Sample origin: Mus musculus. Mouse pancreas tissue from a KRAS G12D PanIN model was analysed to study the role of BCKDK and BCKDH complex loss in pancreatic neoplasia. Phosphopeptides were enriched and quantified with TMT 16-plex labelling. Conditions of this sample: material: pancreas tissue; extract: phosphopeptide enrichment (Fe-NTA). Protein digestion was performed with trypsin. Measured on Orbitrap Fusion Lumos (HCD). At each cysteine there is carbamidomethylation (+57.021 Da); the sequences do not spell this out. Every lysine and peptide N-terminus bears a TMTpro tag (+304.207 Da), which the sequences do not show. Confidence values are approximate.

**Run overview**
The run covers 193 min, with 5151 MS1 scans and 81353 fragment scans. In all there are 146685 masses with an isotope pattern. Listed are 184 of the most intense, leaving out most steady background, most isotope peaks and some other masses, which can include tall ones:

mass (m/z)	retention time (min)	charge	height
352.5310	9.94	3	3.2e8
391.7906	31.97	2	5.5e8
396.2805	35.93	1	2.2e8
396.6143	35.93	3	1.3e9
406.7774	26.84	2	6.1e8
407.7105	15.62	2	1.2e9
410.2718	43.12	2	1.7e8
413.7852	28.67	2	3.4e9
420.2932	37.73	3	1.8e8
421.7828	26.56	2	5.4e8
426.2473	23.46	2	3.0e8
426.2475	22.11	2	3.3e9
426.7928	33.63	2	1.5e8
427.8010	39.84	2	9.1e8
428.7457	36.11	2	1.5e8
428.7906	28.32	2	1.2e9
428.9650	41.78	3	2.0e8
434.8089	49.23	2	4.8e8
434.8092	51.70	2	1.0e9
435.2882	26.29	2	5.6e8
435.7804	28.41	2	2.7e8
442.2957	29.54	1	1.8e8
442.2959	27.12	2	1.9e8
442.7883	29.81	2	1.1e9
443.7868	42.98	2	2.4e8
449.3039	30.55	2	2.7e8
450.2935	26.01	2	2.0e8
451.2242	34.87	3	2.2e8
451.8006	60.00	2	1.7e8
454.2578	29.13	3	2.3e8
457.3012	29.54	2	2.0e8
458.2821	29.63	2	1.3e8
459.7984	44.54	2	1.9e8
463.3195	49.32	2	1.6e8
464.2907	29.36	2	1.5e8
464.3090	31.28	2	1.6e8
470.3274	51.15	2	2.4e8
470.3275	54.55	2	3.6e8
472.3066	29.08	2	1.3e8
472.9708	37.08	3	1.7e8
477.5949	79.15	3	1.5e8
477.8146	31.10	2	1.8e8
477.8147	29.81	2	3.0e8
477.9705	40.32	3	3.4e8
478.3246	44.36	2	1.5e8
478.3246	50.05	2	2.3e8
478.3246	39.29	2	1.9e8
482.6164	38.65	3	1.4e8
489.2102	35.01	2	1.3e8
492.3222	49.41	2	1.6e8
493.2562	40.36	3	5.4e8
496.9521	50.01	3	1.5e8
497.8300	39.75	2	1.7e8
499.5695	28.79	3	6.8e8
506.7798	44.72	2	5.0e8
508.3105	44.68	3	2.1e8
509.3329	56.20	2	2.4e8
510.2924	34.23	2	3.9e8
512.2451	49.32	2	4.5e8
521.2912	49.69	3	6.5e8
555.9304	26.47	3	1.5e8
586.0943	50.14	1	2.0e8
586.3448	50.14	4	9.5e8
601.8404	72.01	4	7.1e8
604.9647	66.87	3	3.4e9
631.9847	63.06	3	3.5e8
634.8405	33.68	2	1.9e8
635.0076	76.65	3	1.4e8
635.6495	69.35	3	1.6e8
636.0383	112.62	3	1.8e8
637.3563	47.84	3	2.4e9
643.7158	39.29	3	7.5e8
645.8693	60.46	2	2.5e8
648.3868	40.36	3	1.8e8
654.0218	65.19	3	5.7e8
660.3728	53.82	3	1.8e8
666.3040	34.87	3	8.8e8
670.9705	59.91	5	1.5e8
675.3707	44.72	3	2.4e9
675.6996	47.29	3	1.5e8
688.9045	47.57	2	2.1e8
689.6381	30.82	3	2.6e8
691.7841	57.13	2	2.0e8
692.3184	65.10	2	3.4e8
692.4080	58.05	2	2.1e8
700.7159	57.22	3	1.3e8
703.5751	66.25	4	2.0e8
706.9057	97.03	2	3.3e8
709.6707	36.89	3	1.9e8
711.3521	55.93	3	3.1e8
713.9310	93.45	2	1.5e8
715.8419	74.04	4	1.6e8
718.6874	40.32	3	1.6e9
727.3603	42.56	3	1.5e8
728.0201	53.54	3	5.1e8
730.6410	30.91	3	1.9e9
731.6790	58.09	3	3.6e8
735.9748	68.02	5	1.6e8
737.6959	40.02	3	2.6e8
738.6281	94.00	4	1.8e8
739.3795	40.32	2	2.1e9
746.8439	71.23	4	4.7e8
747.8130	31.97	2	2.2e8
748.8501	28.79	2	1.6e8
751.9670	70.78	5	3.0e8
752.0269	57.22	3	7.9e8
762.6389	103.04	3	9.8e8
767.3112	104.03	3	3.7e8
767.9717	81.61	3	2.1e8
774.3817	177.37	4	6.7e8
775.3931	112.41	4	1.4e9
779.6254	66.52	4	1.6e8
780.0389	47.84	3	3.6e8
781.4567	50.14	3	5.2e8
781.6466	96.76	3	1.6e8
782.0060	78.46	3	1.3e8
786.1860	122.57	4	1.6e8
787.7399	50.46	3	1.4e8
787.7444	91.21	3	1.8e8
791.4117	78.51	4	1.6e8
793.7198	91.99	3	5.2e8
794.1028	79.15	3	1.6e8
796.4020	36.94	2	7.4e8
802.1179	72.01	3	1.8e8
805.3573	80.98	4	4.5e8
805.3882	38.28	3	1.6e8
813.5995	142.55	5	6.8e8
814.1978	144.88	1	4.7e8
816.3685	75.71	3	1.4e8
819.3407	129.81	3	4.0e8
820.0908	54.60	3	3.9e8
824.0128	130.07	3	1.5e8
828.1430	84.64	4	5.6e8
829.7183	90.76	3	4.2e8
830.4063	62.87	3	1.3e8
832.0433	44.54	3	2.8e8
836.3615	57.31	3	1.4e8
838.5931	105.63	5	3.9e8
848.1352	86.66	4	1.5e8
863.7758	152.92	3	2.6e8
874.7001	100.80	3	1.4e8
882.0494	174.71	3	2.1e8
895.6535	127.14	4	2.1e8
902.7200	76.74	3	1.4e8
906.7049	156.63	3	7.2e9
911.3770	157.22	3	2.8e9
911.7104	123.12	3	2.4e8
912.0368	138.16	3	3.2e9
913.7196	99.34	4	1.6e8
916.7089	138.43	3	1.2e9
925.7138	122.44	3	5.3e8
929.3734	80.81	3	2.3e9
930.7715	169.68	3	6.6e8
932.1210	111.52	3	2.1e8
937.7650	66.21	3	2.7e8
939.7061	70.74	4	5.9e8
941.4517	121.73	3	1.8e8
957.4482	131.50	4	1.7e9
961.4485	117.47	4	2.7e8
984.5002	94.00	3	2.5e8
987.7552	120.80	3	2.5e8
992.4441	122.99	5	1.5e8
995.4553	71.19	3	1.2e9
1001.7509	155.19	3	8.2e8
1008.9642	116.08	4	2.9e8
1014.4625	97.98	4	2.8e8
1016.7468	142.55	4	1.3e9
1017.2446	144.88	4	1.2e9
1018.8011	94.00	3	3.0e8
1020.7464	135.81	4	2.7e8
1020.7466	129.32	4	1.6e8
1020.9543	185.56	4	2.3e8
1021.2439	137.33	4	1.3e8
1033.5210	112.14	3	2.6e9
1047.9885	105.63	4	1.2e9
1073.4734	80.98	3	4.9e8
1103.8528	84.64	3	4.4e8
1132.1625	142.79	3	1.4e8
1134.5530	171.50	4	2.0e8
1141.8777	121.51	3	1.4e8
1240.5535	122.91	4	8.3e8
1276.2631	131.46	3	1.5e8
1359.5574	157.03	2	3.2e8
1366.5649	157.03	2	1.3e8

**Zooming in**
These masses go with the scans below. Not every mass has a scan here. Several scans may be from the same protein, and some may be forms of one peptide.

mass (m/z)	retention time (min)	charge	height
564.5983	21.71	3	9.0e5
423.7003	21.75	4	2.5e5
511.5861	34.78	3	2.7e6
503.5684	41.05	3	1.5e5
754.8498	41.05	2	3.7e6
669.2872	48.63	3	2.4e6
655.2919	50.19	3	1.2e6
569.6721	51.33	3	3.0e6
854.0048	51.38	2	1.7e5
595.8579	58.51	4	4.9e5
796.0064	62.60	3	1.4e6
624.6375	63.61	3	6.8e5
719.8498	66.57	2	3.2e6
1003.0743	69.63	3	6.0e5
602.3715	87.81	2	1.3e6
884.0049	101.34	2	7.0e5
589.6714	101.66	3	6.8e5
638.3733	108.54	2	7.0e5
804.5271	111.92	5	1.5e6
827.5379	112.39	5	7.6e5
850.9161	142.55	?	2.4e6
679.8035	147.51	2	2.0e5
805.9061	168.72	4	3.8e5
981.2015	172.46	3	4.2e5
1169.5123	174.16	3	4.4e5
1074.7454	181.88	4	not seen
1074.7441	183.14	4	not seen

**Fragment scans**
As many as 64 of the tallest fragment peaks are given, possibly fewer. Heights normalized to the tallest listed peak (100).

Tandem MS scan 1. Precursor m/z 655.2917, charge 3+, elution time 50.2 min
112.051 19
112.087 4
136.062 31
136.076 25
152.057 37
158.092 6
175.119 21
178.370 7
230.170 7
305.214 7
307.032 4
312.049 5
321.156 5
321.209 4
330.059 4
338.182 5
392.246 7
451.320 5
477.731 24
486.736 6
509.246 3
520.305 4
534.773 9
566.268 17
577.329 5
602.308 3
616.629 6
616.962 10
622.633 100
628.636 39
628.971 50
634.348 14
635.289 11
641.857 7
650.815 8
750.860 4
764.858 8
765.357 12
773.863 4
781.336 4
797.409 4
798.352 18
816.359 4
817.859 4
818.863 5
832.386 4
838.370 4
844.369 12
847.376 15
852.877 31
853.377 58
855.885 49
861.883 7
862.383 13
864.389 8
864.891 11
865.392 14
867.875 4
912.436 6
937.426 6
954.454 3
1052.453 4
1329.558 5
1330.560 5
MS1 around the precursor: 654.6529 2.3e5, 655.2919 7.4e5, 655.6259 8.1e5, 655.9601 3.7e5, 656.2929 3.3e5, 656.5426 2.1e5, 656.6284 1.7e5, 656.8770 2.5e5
Assignments: y1 +R (175.12), y2 +Y (338.18), y4 +GN (509.25), y5 +G (566.27), b1 +S (392.25), b2 +Q (520.31), b3 +G (577.33), b4 +G (634.35), b5 +Y (797.41), b6 +D (912.44), b7^2 +R (534.77), y1-NH3 (158.09), y2-NH3 (321.16), y6-H3PO4 (635.29), y7-H3PO4 (798.35), y8-H3PO4 (954.45), y8-H3PO4^2 (477.73), b9-H3PO4^2 (650.82), b12-H3PO4^2 (764.86), prec-H3PO4^3 (622.63), R-NH3 immonium (112.09), Y immonium (136.08), whole tag (305.21), b12-H3PO4^2 iso1 (765.36)
ID: SQGGYDRYS[Phospho]GGNYR
Probability: 0.99

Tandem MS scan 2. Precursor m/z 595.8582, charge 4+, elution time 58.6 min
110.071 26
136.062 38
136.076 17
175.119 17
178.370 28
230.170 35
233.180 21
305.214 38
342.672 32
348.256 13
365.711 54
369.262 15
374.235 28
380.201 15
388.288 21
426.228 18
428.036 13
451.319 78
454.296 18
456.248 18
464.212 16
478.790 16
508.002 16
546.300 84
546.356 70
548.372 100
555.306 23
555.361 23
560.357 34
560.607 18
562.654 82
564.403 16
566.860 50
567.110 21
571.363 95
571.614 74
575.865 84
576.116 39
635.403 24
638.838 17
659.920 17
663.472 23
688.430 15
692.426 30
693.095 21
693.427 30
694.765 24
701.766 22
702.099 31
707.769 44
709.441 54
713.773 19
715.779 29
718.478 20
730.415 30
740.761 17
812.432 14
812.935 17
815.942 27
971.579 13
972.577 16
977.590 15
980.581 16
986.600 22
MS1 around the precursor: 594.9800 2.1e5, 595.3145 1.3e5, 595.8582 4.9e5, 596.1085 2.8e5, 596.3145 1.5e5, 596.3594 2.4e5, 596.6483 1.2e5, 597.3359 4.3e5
Assignments: y1 +K (451.32), y3 +PS (635.40), y4 +G (692.43), y7^2 +PPK (659.92), y8^2 +G (688.43), b1^2 +K (369.26), b3-H3PO4^2 (454.30), prec-H3PO4^4 (571.36), whole tag (305.21), prec-H3PO4^4 iso1 (571.61)
ID: KTS[Phospho]GPPKGPSK
Probability: 0.75
Could also be: KT[Phospho]SGPPKGPSK, 0.10

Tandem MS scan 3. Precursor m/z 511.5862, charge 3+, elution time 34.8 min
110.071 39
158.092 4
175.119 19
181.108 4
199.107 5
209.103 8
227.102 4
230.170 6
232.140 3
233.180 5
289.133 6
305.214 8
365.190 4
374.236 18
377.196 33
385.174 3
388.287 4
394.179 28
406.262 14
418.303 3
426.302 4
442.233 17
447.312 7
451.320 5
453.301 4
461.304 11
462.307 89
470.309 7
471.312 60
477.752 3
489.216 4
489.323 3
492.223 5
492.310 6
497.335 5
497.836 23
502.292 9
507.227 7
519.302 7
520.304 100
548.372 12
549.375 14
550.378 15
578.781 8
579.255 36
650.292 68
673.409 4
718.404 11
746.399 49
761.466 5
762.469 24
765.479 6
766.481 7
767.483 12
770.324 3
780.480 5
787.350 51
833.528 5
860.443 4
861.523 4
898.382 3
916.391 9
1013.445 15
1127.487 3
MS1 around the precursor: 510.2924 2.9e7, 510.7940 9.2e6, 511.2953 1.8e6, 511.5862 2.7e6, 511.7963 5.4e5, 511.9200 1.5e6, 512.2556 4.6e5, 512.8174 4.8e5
Assignments: y1 +R (175.12), y3 +AM (377.20), y4 +D (492.22), y5 +S (579.26), y6 +A (650.29), y7 +H (787.35), y7^2 (394.18), y8 +E (916.39), y9 +P (1013.45), y9^2 (507.23), y10 +N (1127.49), b1 +T (406.26), b2 +N (520.30), b4 +PE (746.40), b5^2 +H (442.23), b6^2 +A (477.75), b8^2 +SD (578.78), y1-NH3 (158.09), y2-NH3 (289.13), y7-NH3 (770.32), y7-H2O^2 (385.17), y8-H2O (898.38), b2-H2O (502.29), a2 (492.31), a4 (718.40), int HA-CO (181.11), int PE-CO (199.11), int HA (209.10), int PE (227.10), H immonium (110.07), whole tag (305.21)
ID: TNPEHASDAMR
Probability: 0.99

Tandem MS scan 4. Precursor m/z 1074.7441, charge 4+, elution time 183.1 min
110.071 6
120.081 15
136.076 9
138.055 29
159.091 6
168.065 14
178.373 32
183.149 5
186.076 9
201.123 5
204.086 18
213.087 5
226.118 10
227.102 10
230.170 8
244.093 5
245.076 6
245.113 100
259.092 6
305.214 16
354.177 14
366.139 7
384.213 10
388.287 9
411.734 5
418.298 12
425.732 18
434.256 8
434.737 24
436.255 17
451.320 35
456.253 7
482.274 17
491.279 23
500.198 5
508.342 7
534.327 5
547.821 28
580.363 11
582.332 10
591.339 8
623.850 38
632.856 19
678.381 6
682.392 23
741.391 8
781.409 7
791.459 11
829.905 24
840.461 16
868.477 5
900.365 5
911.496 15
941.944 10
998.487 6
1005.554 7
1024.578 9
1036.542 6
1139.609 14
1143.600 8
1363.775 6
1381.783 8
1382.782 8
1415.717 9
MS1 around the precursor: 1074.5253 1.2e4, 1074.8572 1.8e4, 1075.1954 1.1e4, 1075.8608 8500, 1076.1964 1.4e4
Assignments: y2 +PE (245.11), b1 +M (436.26), b4^2 +PPH (384.21), b5^2 +T (434.74), b6^2 +I (491.28), b7^2 +L (547.82), y2-H2O (227.10), b5-H2O^2 (425.73), b6-H2O^2 (482.27), b8-H3PO4^2 (582.33), b9-H3PO4^2 (632.86), b10-H3PO4 (1363.78), b10-H3PO4^2 (682.39), int DAG (244.09), int PQQ (354.18), H immonium (110.07), F immonium (120.08), whole tag (305.21)
ID: MPPHTILS[Phospho]TVPQQMFSDAGSGDDALDGDDDLVIDIPE
Probability: 0.45
Could also be: MPPHTILST[Phospho]VPQQMFSDAGSGDDALDGDDDLVIDIPE, 0.20; MPPHTILSTVPQQMFSDAGS[Phospho]GDDALDGDDDLVIDIPE, 0.15; MPPHTILSTVPQQMFS[Phospho]DAGSGDDALDGDDDLVIDIPE, 0.10

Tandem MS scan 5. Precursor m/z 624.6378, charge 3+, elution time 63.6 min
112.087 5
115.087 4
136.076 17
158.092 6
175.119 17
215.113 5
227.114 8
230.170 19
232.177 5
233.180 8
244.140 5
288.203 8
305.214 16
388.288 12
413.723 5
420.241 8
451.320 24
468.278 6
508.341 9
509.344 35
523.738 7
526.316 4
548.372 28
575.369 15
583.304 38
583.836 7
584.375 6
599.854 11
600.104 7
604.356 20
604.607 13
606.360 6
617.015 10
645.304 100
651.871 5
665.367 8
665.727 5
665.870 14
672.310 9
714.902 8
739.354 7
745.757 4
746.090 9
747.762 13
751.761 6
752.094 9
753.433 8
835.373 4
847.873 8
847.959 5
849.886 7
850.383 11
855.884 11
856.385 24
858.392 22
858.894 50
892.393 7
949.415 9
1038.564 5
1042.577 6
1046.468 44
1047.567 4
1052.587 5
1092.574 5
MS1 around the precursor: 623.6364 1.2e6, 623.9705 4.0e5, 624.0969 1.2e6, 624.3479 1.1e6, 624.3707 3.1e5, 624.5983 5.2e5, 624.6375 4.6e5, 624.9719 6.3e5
Assignments: y1 +R (175.12), y6 (672.31), y7 +Y (835.37), y8 +G (892.39), y9 +G (949.42), y10 +P (1046.47), y10^2 (523.74), y12^2 +SR (645.30), b1 +Y (468.28), b2 +D (583.30), b4^2 +SR (413.72), b11^2 (739.35), y1-NH3 (158.09), y2-NH3 (215.11), R-NH3 immonium (112.09), Y immonium (136.08), whole tag (305.21)
ID: YDSRPGGYGYGYGR
Probability: 0.99

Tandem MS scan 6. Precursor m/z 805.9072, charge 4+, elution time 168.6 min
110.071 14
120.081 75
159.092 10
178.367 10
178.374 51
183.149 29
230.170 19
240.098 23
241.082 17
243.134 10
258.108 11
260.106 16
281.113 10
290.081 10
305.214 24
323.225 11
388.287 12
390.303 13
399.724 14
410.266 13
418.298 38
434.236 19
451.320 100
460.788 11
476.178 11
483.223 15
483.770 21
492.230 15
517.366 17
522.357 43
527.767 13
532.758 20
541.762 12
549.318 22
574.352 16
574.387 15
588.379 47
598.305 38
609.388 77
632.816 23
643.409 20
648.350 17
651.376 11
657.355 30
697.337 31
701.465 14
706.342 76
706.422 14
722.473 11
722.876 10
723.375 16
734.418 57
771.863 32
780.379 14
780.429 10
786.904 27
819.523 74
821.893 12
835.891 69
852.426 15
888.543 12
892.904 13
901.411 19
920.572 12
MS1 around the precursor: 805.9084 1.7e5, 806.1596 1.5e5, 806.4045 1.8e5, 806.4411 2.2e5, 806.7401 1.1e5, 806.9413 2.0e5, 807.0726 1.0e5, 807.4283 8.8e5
Assignments: y1 +K (451.32), y2 +A (522.36), y3 +S (609.39), y4 +L (722.47), y5 +P (819.52), y5^2 (410.27), y6 +T (920.57), y6^2 (460.79), b6^2 (492.23), b7^2 +V (541.76), b8^2 +L (598.31), b10^2 +SE (706.34), b11^2 +M (771.86), b12^2 +Q (835.89), b13^2 +M (901.41), b3-H3PO4 (574.35), b5-H3PO4^2 (399.72), b6-H2O^2 (483.22), b7-H2O^2 (532.76), b8-H3PO4^2 (549.32), b9-H2O^2 (632.82), b10-H3PO4^2 (657.36), b10-H2O^2 (697.34), b11-H3PO4^2 (722.88), b12-H3PO4^2 (786.90), b13-H3PO4^2 (852.43), b13-NH3^2 (892.90), int EQ-H2O (240.10), int IE (243.13), int EQ (258.11), int MQ (260.11), int SEMQ (476.18), H immonium (110.07), whole tag (305.21), b11-H3PO4^2 iso1 (723.38)
ID: S[Phospho]SISHSVLSEMQMIEQETPLSAK
Probability: 0.50
Could also be: SS[Phospho]ISHSVLSEMQMIEQETPLSAK, 0.40; SSIS[Phospho]HSVLSEMQMIEQETPLSAK, 0.10

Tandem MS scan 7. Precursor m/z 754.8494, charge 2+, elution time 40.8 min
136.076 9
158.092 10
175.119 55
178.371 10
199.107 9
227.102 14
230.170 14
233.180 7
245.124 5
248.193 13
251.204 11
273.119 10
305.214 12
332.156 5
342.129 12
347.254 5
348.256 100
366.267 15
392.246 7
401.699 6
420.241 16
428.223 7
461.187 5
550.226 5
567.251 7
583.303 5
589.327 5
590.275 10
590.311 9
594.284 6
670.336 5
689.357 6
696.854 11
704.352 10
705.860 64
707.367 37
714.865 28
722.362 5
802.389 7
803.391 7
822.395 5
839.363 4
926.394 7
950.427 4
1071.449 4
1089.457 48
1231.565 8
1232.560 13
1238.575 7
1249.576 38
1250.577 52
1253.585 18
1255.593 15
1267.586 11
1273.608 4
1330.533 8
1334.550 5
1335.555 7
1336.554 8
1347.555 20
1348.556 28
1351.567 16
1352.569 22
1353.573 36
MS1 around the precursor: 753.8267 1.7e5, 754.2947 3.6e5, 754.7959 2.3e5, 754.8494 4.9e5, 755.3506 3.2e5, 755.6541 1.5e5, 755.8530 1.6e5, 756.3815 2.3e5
Assignments: y1 +R (175.12), y5 (567.25), y8 +GSQ (839.36), y9 +S (926.39), y10 +Y (1089.46), b1 +D (420.24), b2 +Y (583.30), b3 +S (670.34), y1-NH3 (158.09), y2-NH3 (273.12), y5-NH3 (550.23), y10-H2O (1071.45), a1 (392.25), Y immonium (136.08), whole tag (305.21)
ID: DYSGSQGGYDR
Probability: 0.99

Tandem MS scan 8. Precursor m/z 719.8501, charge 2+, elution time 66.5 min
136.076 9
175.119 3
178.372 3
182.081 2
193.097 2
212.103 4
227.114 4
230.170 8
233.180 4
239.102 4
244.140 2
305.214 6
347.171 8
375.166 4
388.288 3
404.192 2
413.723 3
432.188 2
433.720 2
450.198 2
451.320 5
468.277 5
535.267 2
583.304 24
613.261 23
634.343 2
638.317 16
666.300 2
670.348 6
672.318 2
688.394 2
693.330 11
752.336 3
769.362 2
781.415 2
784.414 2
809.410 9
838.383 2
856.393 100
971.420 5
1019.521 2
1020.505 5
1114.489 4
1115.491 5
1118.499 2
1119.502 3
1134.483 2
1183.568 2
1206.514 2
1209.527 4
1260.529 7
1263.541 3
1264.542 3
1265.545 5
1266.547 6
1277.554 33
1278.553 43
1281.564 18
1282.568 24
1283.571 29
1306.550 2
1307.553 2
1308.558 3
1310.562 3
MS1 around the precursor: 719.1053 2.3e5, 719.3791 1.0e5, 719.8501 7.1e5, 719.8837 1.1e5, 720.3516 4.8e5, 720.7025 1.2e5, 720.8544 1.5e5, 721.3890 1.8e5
Against scan 5, the neutral mass is about 433.21 Da lighter. Recurring here: scan 5's b1 and b2. Moved by the same mass: that scan's y6 to 239.10 (y2 here), y10 to 613.26 (y6 here).
Assignments: y1 +Y (182.08), y2 +G (239.10), y6 (613.26), y7 +R (769.36), y8 +S (856.39), y9 +D (971.42), b1 +Y (468.28), b2 +D (583.30), y7-NH3 (752.34), y8-H2O (838.38), b4-NH3 (809.41), b7-H2O (1019.52), b7-NH3 (1020.51), b8-NH3 (1183.57), int PGG (212.10), int PGGY (375.17), int PGGYG (432.19), Y immonium (136.08), whole tag (305.21)
ID: YDSRPGGYGY
Probability: 0.99

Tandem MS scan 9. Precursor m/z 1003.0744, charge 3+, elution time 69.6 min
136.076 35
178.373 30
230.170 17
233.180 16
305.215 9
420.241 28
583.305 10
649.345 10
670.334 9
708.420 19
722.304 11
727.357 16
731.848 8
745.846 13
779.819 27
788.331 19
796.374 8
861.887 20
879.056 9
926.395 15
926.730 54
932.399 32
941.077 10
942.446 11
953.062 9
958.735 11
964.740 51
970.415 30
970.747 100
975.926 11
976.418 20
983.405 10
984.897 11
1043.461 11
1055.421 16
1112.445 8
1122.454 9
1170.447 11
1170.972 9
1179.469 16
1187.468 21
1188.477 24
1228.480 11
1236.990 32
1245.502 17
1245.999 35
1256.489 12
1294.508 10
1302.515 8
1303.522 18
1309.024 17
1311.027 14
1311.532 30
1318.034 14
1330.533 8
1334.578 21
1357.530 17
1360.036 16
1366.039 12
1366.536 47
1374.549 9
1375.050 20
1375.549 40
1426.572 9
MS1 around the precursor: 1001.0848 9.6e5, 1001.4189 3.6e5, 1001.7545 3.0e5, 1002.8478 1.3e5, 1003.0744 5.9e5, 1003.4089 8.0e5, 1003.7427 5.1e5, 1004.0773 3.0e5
Against scan 7, the neutral mass is about 1498.52 Da heavier. The peaks in common include that scan's b1, b2 and b3.
Assignments: y10 (1187.47), b1 +D (420.24), b2 +Y (583.31), b3 +S (670.33), b4 +G (727.36), b6 +SQ (942.45), b10 (1334.58), b11^2 +R (745.85), y8-H2O (1055.42), y9-H2O (1112.45), y10-NH3 (1170.45), y11-H3PO4 (1256.49), y13-H3PO4^2 (788.33), y22-H3PO4^2 (1245.50), b5-H2O (796.37), b13-H3PO4^2 (861.89), b16-H3PO4^2 (975.93), prec-H3PO4^3 (970.42), Y immonium (136.08), whole tag (305.22), prec-H3PO4^3 iso1 (970.75), y10 iso1 (1188.48), y22-H3PO4^2 iso1 (1246.00)
ID: DYSGSQGGYDRYS[Phospho]GGNYRDNYDN
Probability: 0.90

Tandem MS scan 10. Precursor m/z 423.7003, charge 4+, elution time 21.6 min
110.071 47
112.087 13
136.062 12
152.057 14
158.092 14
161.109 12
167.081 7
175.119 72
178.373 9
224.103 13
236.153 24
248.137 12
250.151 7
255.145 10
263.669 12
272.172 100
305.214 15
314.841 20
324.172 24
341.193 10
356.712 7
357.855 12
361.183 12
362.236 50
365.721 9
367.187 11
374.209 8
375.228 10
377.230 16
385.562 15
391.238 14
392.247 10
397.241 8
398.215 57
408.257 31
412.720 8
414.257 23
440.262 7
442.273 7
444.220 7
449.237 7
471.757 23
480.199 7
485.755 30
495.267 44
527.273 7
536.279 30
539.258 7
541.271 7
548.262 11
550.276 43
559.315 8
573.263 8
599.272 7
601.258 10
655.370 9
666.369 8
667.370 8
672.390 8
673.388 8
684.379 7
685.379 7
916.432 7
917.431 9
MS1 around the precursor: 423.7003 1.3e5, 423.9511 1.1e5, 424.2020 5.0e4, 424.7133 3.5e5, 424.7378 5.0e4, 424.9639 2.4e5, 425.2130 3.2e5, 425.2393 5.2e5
Assignments: y1 +R (175.12), y2 +P (272.17), b1 +G (362.24), b2^2 +H (250.15), b4^2 +GR (356.71), b6^2 +EE (485.76), b6^3 (324.17), b7^2 +E (550.28), b7^3 (367.19), y1-NH3 (158.09), y2-NH3 (255.15), y3-H3PO4 (341.19), y4-H3PO4 (398.22), y5-H3PO4 (495.27), y5-H3PO4^2 (248.14), y10-H3PO4^2 (548.26), b5-NH3^2 (412.72), b7-H2O^2 (541.27), H immonium (110.07), R-NH3 immonium (112.09), whole tag (305.21)
ID: GHGREEEPGS[Phospho]PR
Probability: 0.99

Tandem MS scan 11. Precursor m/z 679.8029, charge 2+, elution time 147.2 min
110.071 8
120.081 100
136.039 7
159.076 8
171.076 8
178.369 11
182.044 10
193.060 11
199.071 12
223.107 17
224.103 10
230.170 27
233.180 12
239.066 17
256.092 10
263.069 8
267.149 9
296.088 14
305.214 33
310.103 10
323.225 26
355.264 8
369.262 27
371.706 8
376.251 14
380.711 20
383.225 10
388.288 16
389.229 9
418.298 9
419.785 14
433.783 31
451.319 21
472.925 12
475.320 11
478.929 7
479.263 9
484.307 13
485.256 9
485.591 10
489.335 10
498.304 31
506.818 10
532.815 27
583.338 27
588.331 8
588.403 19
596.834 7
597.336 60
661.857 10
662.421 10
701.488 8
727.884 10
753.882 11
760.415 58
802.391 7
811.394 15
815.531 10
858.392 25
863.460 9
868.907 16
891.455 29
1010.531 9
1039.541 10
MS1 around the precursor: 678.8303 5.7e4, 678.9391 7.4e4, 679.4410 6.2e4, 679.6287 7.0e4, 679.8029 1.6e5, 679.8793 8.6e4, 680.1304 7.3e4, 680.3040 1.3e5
Assignments: y2 +FG (223.11), b1 +A (376.25), b2 +I (489.34), b5 +SS[Phospho]D (858.39), b5-H3PO4 (760.42), b6-H3PO4 (891.46), F immonium (120.08), whole tag (305.21)
ID: AISS[Phospho]DMFFG
Probability: 0.60
Could also be: AIS[Phospho]SDMFFG, 0.40

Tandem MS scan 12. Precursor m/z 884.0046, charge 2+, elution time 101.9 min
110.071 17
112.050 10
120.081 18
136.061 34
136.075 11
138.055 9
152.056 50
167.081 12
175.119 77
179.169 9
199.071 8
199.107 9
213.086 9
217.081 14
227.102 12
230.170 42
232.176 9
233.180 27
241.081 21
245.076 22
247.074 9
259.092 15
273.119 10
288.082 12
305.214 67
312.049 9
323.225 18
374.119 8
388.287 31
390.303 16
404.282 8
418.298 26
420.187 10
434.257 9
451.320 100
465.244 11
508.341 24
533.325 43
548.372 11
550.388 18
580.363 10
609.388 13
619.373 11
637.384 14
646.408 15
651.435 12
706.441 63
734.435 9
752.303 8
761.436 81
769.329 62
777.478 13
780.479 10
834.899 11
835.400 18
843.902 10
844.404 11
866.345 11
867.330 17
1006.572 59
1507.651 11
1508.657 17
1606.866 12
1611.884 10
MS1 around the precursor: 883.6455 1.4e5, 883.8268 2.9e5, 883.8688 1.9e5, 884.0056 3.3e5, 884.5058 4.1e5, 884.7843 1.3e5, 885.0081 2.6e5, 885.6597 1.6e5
Assignments: y1 +K (451.32), y2 +V (550.39), y3 +T (651.44), y4 +E (780.48), y6 +PE (1006.57), b1 +I (418.30), b2 +D (533.33), b3 +I (646.41), b4 +D (761.44), a1 (390.30), whole tag (305.21)
ID: IDIDPEETVK
Probability: 0.99

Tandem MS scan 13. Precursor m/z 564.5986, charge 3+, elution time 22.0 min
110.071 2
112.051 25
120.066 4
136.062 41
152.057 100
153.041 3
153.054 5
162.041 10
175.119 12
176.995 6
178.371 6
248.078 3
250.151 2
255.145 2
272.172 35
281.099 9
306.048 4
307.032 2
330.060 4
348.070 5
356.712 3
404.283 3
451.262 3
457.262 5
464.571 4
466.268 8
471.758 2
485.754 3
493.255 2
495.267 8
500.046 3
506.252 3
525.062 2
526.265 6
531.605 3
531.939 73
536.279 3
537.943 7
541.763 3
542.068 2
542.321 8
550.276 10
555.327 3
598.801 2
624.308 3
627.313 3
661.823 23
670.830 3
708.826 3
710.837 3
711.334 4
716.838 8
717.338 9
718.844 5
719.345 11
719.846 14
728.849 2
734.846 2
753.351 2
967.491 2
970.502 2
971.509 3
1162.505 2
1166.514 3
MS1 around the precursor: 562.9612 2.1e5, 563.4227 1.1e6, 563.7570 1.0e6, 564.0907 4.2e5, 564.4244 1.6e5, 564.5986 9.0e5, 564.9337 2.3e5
Same neutral mass as scan 10, at another charge and at about the same time. Recurring here: that scan's b2^2, b4^2, b6^2, b7^2, y1 and y2.
Assignments: y1 +R (175.12), y2 +P (272.17), b2^2 +GH (250.15), b4^2 +GR (356.71), b6 +EE (970.50), b6^2 (485.75), b7^2 +E (550.28), b8^2 +P (598.80), b9^2 +G (627.31), y2-NH3 (255.15), y5-H3PO4 (495.27), y6-H3PO4 (624.31), y7-H3PO4 (753.35), b7-NH3^2 (541.76), b10-H3PO4^2 (661.82), prec-H3PO4^3 (531.94), H immonium (110.07)
ID: GHGREEEPGS[Phospho]PR
Probability: 0.99

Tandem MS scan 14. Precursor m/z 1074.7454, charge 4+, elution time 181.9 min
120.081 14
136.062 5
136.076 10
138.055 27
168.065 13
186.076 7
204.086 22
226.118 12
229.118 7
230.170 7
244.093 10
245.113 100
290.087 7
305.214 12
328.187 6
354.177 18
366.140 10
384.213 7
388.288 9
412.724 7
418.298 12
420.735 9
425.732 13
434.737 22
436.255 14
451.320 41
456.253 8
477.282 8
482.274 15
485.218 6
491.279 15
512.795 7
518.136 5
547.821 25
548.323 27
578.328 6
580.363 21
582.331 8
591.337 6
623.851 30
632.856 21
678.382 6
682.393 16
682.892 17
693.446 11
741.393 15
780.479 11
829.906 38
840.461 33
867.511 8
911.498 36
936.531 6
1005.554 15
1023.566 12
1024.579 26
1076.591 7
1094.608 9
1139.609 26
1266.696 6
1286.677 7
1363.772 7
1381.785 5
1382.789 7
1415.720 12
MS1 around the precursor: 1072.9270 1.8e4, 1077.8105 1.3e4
Assignments: y2 +PE (245.11), b1 +M (436.26), b4^2 +PPH (384.21), b5^2 +T (434.74), b6^2 +I (491.28), b7^2 +L (547.82), b5-H2O^2 (425.73), b6-H2O^2 (482.27), b8-H3PO4^2 (582.33), b9-H3PO4^2 (632.86), b10-H3PO4 (1363.77), b10-H3PO4^2 (682.39), int DAG (244.09), int DLV (328.19), int PQQ (354.18), int PQQM (485.22), F immonium (120.08), whole tag (305.21), b7^2 iso1 (548.32), b10-H3PO4^2 iso1 (682.89)
ID: MPPHTILS[Phospho]TVPQQMFSDAGSGDDALDGDDDLVIDIPE
Probability: 0.35
Could also be: MPPHTILST[Phospho]VPQQMFSDAGSGDDALDGDDDLVIDIPE, 0.20; MPPHTILSTVPQQMFSDAGS[Phospho]GDDALDGDDDLVIDIPE, 0.15; MPPHTILSTVPQQMFS[Phospho]DAGSGDDALDGDDDLVIDIPE, 0.15

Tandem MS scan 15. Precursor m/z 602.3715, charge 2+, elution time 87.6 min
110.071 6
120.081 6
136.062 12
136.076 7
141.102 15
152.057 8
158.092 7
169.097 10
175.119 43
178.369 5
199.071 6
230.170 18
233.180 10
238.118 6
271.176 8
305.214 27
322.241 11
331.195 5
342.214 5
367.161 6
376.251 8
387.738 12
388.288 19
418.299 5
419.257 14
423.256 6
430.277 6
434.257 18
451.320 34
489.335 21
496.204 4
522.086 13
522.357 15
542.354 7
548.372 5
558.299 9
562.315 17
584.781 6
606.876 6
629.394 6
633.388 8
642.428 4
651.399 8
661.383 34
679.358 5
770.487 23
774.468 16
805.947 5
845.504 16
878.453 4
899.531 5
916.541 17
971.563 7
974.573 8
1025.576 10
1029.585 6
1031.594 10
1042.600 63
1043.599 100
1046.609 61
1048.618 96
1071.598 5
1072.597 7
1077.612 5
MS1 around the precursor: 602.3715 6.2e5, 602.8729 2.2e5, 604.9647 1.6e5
Assignments: y1 +R (175.12), y4 +AAL (430.28), y6 +VI (642.43), y7 +Q (770.49), b1 +E (434.26), b2 +Q (562.32), b3 +V (661.38), b4 +I (774.47), b5 +A (845.50), b6 +A (916.54), y1-NH3 (158.09), y2-NH3 (271.18), y3-NH3 (342.21), a3 (633.39), whole tag (305.21)
ID: EQVIAALR
Probability: 0.98

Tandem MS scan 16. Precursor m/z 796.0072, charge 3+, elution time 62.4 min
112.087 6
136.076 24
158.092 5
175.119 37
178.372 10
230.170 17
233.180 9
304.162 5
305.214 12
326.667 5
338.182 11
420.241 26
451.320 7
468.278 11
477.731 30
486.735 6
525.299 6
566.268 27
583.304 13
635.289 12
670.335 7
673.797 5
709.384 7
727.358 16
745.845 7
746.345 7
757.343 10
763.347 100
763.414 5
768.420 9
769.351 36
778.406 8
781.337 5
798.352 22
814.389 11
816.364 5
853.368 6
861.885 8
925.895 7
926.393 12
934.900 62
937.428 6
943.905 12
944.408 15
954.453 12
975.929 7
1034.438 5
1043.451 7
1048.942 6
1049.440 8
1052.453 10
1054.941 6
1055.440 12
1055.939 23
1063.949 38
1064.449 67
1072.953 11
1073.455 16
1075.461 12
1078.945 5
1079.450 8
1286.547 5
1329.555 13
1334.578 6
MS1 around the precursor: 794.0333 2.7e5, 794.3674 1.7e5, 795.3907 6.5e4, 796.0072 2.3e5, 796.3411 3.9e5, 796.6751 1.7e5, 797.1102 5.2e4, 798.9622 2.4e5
Compared with scan 1, this peptide measures about 422.15 Da heavier. Recurring here: that scan's y1, y2 and y5. Moved by the same mass, divided by the ion's charge: that scan's b1 to 814.39 (b5 here), b6 to 1334.58 (b10 here), b7^2 to 745.85 (b11^2 here).
Assignments: y1 +R (175.12), y2 +Y (338.18), y5 +GGN (566.27), b1 +D (420.24), b2 +Y (583.30), b3 +S (670.34), b4 +G (727.36), b5 +S (814.39), b10 (1334.58), b11^2 +R (745.85), y1-NH3 (158.09), y6-H3PO4 (635.29), y7-H3PO4 (798.35), y8-H3PO4 (954.45), y8-H3PO4^2 (477.73), y12-H3PO4^2 (673.80), y14-H3PO4^2 (781.34), y16-H3PO4^2 (853.37), y17-H3PO4^2 (934.90), b13-H3PO4^2 (861.89), b16-H3PO4^2 (975.93), prec-H3PO4^3 (763.35), R-NH3 immonium (112.09), Y immonium (136.08), whole tag (305.21), b11^2 iso1 (746.35)
ID: DYSGSQGGYDRYS[Phospho]GGNYR
Probability: 0.99

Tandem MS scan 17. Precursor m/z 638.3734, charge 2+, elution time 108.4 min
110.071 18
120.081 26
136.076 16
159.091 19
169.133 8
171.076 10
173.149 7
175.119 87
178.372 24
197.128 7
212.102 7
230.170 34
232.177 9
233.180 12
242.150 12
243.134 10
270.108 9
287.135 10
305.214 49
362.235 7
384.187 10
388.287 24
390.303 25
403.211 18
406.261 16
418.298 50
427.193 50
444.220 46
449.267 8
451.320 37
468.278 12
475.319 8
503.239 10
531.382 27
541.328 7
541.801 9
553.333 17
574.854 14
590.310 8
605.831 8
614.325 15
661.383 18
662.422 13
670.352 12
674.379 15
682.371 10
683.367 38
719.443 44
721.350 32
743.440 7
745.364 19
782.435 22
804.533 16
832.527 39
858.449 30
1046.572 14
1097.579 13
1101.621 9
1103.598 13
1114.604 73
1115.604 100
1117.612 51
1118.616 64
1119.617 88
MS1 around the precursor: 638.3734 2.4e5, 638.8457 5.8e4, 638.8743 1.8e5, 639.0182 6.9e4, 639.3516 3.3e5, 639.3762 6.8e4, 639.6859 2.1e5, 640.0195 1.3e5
Assignments: y1 +R (175.12), y4 +PGD (444.22), y6 +GI (614.33), y7 +M (745.36), y8 +L (858.45), b1 +L (418.30), b2 +L (531.38), b3 +M (662.42), b4 +G (719.44), b5 +I (832.53), b8 +PGD (1101.62), y4-NH3 (427.19), a1 (390.30), a5 (804.53), int PGD (270.11), whole tag (305.21)
ID: LLMGIPGDR
Probability: 0.99

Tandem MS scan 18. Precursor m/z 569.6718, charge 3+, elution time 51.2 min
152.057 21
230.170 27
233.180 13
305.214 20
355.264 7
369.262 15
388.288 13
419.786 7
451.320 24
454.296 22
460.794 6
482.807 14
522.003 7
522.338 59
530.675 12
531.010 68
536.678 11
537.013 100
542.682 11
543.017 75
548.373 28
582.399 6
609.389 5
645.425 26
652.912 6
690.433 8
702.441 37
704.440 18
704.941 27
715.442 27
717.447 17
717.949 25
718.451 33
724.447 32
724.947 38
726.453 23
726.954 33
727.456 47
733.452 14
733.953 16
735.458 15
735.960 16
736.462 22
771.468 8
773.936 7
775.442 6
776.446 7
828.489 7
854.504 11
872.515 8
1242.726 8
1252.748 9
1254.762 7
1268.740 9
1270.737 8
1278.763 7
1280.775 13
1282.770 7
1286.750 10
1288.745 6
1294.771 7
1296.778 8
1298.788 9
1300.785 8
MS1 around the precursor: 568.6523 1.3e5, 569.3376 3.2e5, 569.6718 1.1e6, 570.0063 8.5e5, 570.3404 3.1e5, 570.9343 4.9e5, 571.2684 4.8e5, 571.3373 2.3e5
Assignments: y1 +K (451.32), y2 +P (548.37), y3 +P (645.43), y4 +G (702.44), b1^2 +K (369.26), b2^2 +T (419.79), y5-H3PO4 (771.47), y6-H3PO4 (872.52), b3-H3PO4^2 (454.30), b4-H3PO4^2 (482.81), prec-H3PO4^3 (537.01), whole tag (305.21)
ID: KTS[Phospho]GPPK
Probability: 0.99

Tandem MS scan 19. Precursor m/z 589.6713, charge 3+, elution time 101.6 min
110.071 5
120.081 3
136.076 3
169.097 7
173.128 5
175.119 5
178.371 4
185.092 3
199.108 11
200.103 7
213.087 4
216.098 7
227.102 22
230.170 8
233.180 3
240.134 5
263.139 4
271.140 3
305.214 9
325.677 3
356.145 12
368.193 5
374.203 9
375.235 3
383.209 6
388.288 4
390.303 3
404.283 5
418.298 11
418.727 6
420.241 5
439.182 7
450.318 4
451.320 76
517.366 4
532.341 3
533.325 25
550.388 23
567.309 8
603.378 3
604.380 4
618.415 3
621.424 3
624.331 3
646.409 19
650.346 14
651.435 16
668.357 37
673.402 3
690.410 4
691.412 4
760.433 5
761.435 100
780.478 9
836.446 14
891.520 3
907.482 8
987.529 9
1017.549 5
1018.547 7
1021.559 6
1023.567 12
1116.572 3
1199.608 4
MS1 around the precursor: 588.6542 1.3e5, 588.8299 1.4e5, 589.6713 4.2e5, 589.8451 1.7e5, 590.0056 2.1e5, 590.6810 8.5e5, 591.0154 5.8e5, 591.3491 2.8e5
The same neutral mass as scan 12, at another charge and at about the same time. Recurring here: that scan's b1, b2, b3, b4, y1, y2, y3 and y4.
Assignments: y1 +K (451.32), y2 +V (550.39), y3 +T (651.44), y4 +E (780.48), b1 +I (418.30), b2 +D (533.33), b3 +I (646.41), b4 +D (761.44), b6 +PE (987.53), b7 +E (1116.57), b8-H2O (1199.61), a1 (390.30), a3 (618.42), int DP-CO (185.09), int PE-CO (199.11), int DP (213.09), int PE (227.10), int PEE (356.15), whole tag (305.21)
ID: IDIDPEETVK
Probability: 0.99

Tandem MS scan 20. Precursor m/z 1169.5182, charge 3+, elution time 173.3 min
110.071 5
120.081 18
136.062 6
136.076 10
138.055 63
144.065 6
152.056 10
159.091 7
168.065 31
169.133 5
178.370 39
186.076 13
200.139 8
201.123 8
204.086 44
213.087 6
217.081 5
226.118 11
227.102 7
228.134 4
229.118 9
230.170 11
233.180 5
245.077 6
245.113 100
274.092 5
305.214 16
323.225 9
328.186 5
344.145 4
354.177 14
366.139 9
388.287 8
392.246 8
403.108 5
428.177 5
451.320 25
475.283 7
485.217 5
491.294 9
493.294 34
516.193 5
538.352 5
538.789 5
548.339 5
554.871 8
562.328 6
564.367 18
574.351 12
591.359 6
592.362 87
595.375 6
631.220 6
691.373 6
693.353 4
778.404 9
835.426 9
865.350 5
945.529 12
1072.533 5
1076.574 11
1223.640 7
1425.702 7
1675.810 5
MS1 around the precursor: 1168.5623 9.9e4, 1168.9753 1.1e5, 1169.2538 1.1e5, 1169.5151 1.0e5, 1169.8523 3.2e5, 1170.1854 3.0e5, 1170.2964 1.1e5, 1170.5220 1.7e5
Assignments: y2 +PE (245.11), b1 +S (392.25), b2 +T (493.29), b3 +V (592.36), b6 +PQQ (945.53), b7 +M (1076.57), b8 +F (1223.64), b10 +SD (1425.70), y2-H2O (227.10), b2-H2O (475.28), b3-H2O (574.35), a3 (564.37), int DLV (328.19), int DDL (344.15), int PQQ (354.18), int DGDD (403.11), int PQQM (485.22), F immonium (120.08), whole tag (305.21)
ID: STVPQQMFSDAGS[Phospho]GDDALDGDDDLVIDIPE
Probability: 0.80
Could also be: STVPQQMFS[Phospho]DAGSGDDALDGDDDLVIDIPE, 0.10

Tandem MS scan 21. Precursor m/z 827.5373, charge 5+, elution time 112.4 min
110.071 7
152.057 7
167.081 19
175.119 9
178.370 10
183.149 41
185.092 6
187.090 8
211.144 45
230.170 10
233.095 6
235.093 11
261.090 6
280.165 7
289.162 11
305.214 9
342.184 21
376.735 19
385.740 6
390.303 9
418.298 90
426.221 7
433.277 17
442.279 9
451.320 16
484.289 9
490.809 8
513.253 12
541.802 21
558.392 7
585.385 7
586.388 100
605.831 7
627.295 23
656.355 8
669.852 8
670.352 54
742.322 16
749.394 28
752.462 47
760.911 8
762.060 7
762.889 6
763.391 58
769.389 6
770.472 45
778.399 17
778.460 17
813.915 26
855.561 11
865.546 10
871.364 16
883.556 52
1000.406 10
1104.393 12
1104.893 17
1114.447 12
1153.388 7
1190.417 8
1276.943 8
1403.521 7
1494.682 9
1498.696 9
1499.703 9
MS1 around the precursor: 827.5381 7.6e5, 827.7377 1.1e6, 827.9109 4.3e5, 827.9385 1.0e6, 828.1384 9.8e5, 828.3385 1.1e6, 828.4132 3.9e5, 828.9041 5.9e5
Assignments: y1 +R (175.12), y2 +N (289.16), y3 +H (426.22), y4 +S (513.25), y5 +N (627.30), y6 +D (742.32), y7 +E (871.36), y8 +E (1000.41), y9 +N (1114.45), y11 +CE (1403.52), y18^2 (1153.39), b1 +L (418.30), b3 +PA (586.39), b5 +PS (770.47), b6 +L (883.56), y18-H3PO4^2 (1104.39), y20-H3PO4^2 (1190.42), b5-H2O (752.46), b6-H2O (865.55), a1 (390.30), a3 (558.39), a6 (855.56), int PS-H2O (167.08), int LP-CO (183.15), int PS (185.09), int LP (211.14), int ME-CO (233.10), int ME (261.09), int PLM (342.18), H immonium (110.07), whole tag (305.21), y18-H3PO4^2 iso1 (1104.89)
ID: LPAPSLPLMMEGNGN[Deamidated]GHEHCS[Phospho]DCENEEDNSHNR at M+1
Probability: 0.75
Could also be: LPAPSLPLMMEGN[Deamidated]GNGHEHCS[Phospho]DCENEEDNSHNR at M+1, 0.10

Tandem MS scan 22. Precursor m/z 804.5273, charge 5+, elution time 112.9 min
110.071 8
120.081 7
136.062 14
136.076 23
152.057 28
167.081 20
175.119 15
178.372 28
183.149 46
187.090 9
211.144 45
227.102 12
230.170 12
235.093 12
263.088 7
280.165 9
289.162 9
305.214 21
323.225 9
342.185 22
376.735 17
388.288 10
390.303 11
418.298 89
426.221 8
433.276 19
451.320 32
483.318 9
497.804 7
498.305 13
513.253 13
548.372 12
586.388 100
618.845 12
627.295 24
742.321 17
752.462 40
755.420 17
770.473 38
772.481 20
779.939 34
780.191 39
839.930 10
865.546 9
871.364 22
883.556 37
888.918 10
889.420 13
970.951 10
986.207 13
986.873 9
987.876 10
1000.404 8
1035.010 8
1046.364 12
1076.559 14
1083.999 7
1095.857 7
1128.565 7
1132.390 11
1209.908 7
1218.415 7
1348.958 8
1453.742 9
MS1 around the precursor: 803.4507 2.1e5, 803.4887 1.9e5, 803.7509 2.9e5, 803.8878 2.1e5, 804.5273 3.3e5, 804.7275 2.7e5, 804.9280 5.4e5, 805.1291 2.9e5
Assignments: y1 +R (175.12), y2 +N (289.16), y3 +H (426.22), y4 +S (513.25), y5 +N (627.30), y6 +D (742.32), y7 +E (871.36), y8 +E (1000.40), b5-H3PO4 (752.46), H immonium (110.07), whole tag (305.21)
ID: PAPS[Phospho]LPLMMEGNGNGHEHCSDCENEEDNSHNR
Probability: 0.60
Could also be: PAPSLPLMMEGNGNGHEHCS[Phospho]DCENEEDNSHNR, 0.25

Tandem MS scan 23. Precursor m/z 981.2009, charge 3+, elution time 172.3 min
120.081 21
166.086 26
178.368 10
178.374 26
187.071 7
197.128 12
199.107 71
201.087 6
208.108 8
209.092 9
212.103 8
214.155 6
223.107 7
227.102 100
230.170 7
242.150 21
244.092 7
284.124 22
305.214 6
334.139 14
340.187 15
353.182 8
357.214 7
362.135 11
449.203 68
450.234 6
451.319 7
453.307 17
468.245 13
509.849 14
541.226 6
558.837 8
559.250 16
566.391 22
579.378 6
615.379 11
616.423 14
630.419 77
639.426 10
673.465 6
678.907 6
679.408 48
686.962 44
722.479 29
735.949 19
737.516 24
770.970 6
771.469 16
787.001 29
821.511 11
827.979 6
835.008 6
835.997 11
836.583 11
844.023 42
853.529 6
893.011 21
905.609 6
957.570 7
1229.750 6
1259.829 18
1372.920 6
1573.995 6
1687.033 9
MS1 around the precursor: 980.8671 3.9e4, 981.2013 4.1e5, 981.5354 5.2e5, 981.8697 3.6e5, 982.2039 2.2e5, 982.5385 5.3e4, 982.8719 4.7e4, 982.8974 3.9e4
Assignments: y1 +F (166.09), y2 +G (223.11), y4 +PE (449.20), b1 +K (737.52), b2 +V (836.58), b4^2 +S[Phospho]L (558.84), b5 +L (1229.75), b5^2 (615.38), b6^2 +Q (679.41), b7^2 +I (735.95), b8^2 +A (771.47), b9^2 +E (836.00), b10^2 +N (893.01), y3-H2O (334.14), y5-H2O (559.25), b3-H3PO4 (905.61), b3-H3PO4^2 (453.31), b4-H3PO4^2 (509.85), b5-H3PO4^2 (566.39), b6-H3PO4 (1259.83), b6-H3PO4^2 (630.42), b7-H3PO4 (1372.92), b7-H3PO4^2 (686.96), b8-H3PO4^2 (722.48), b9-H3PO4^2 (787.00), b10-H3PO4 (1687.03), b10-H3PO4^2 (844.02), int EG (187.07), int PE-CO (199.11), int AE (201.09), int PE-H2O (209.09), int NP (212.10), int LQ-CO (214.16), int PE (227.10), int LQ (242.15), int EN (244.09), int PEG (284.12), int PEL (340.19), int PELQ (468.25), F immonium (120.08), whole tag (305.21)
ID: KVS[Phospho]LLQIAENPELQLQPEGF
Probability: 0.99

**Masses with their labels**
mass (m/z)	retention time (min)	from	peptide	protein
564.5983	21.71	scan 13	GHGREEEPGS[Phospho]PR	Tusc1
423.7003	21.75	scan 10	GHGREEEPGS[Phospho]PR	Tusc1
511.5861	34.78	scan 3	TNPEHASDAMR	Rbm3
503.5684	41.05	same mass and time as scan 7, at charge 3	DYSGSQGGYDR	Rbm3
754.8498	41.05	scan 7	DYSGSQGGYDR	Rbm3
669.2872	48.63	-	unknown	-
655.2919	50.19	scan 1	SQGGYDRYS[Phospho]GGNYR	Rbm3
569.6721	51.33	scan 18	KTS[Phospho]GPPK	Crip2
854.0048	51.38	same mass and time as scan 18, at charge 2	KTS[Phospho]GPPK	Crip2
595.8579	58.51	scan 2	KTS[Phospho]GPPKGPSK (site uncertain)	Crip2
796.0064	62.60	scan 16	DYSGSQGGYDRYS[Phospho]GGNYR	Rbm3
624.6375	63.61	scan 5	YDSRPGGYGYGYGR	Rbm3
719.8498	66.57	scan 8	YDSRPGGYGY	Rbm3
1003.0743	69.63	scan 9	DYSGSQGGYDRYS[Phospho]GGNYRDNYDN	Rbm3
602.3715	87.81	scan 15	EQVIAALR	Rad23b (or a close relative)
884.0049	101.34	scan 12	IDIDPEETVK	Rad23b
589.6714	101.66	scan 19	IDIDPEETVK	Rad23b
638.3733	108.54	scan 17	LLMGIPGDR	Rad23b
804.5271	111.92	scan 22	PAPS[Phospho]LPLMMEGNGNGHEHCSDCENEEDNSHNR (site uncertain)	Nmt1
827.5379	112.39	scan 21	LPAPSLPLMMEGNGN[Deamidated]GHEHCS[Phospho]DCENEEDNSHNR at M+1 (uncertain)	Nmt1
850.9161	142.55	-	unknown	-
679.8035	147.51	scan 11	AISS[Phospho]DMFFG (site uncertain)	Arfgap2
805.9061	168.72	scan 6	S[Phospho]SISHSVLSEMQMIEQETPLSAK (site uncertain)	Arfgap2
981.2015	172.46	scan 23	KVS[Phospho]LLQIAENPELQLQPEGF	Klhdc7a
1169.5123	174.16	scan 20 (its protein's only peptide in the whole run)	STVPQQMFSDAGS[Phospho]GDDALDGDDDLVIDIPE (site uncertain)	Ino80e (rests on one peptide)
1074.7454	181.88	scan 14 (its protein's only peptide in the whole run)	MPPHTILS[Phospho]TVPQQMFSDAGSGDDALDGDDDLVIDIPE (site uncertain)	Ino80e (rests on one peptide)
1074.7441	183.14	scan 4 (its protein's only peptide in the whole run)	MPPHTILS[Phospho]TVPQQMFSDAGSGDDALDGDDDLVIDIPE (site uncertain)	Ino80e (rests on one peptide)

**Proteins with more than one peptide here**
- Scans 1, 3, 5, 7, 8, 9 and 16: 7 peptides of RNA-binding protein 3 (Rbm3, O89086). These scans cover residues 55-65, 115-128 and 131-153 of its 153 residues.
- Scans 2 and 18: 2 peptides of Cysteine-rich protein 2 (Crip2, Q9DCT8). These scans cover residues 102-112 of its 208 residues.
- Scans 4, 14 and 20: 2 peptides of INO80 complex subunit E (Ino80e, D3Z3H0). These scans cover residues 208-244 of its 244 residues.
- Scans 6 and 11: 2 peptides of ADP-ribosylation factor GTPase-activating protein 2 (Arfgap2, Q99K28). These scans cover residues 313-335 and 429-437 of its 520 residues.
- Scans 12, 15, 17 and 19: 3 peptides of UV excision repair protein RAD23 homolog B (Rad23b, P54728). These scans cover residues 15-24, 205-212 and 225-233 of its 416 residues. 1 of the peptides could also come from a close relative.
- Scans 21 and 22: 2 peptides of Glycylpeptide N-tetradecanoyltransferase 1 (Nmt1, O70310). These scans cover residues 11-43 of its 496 residues.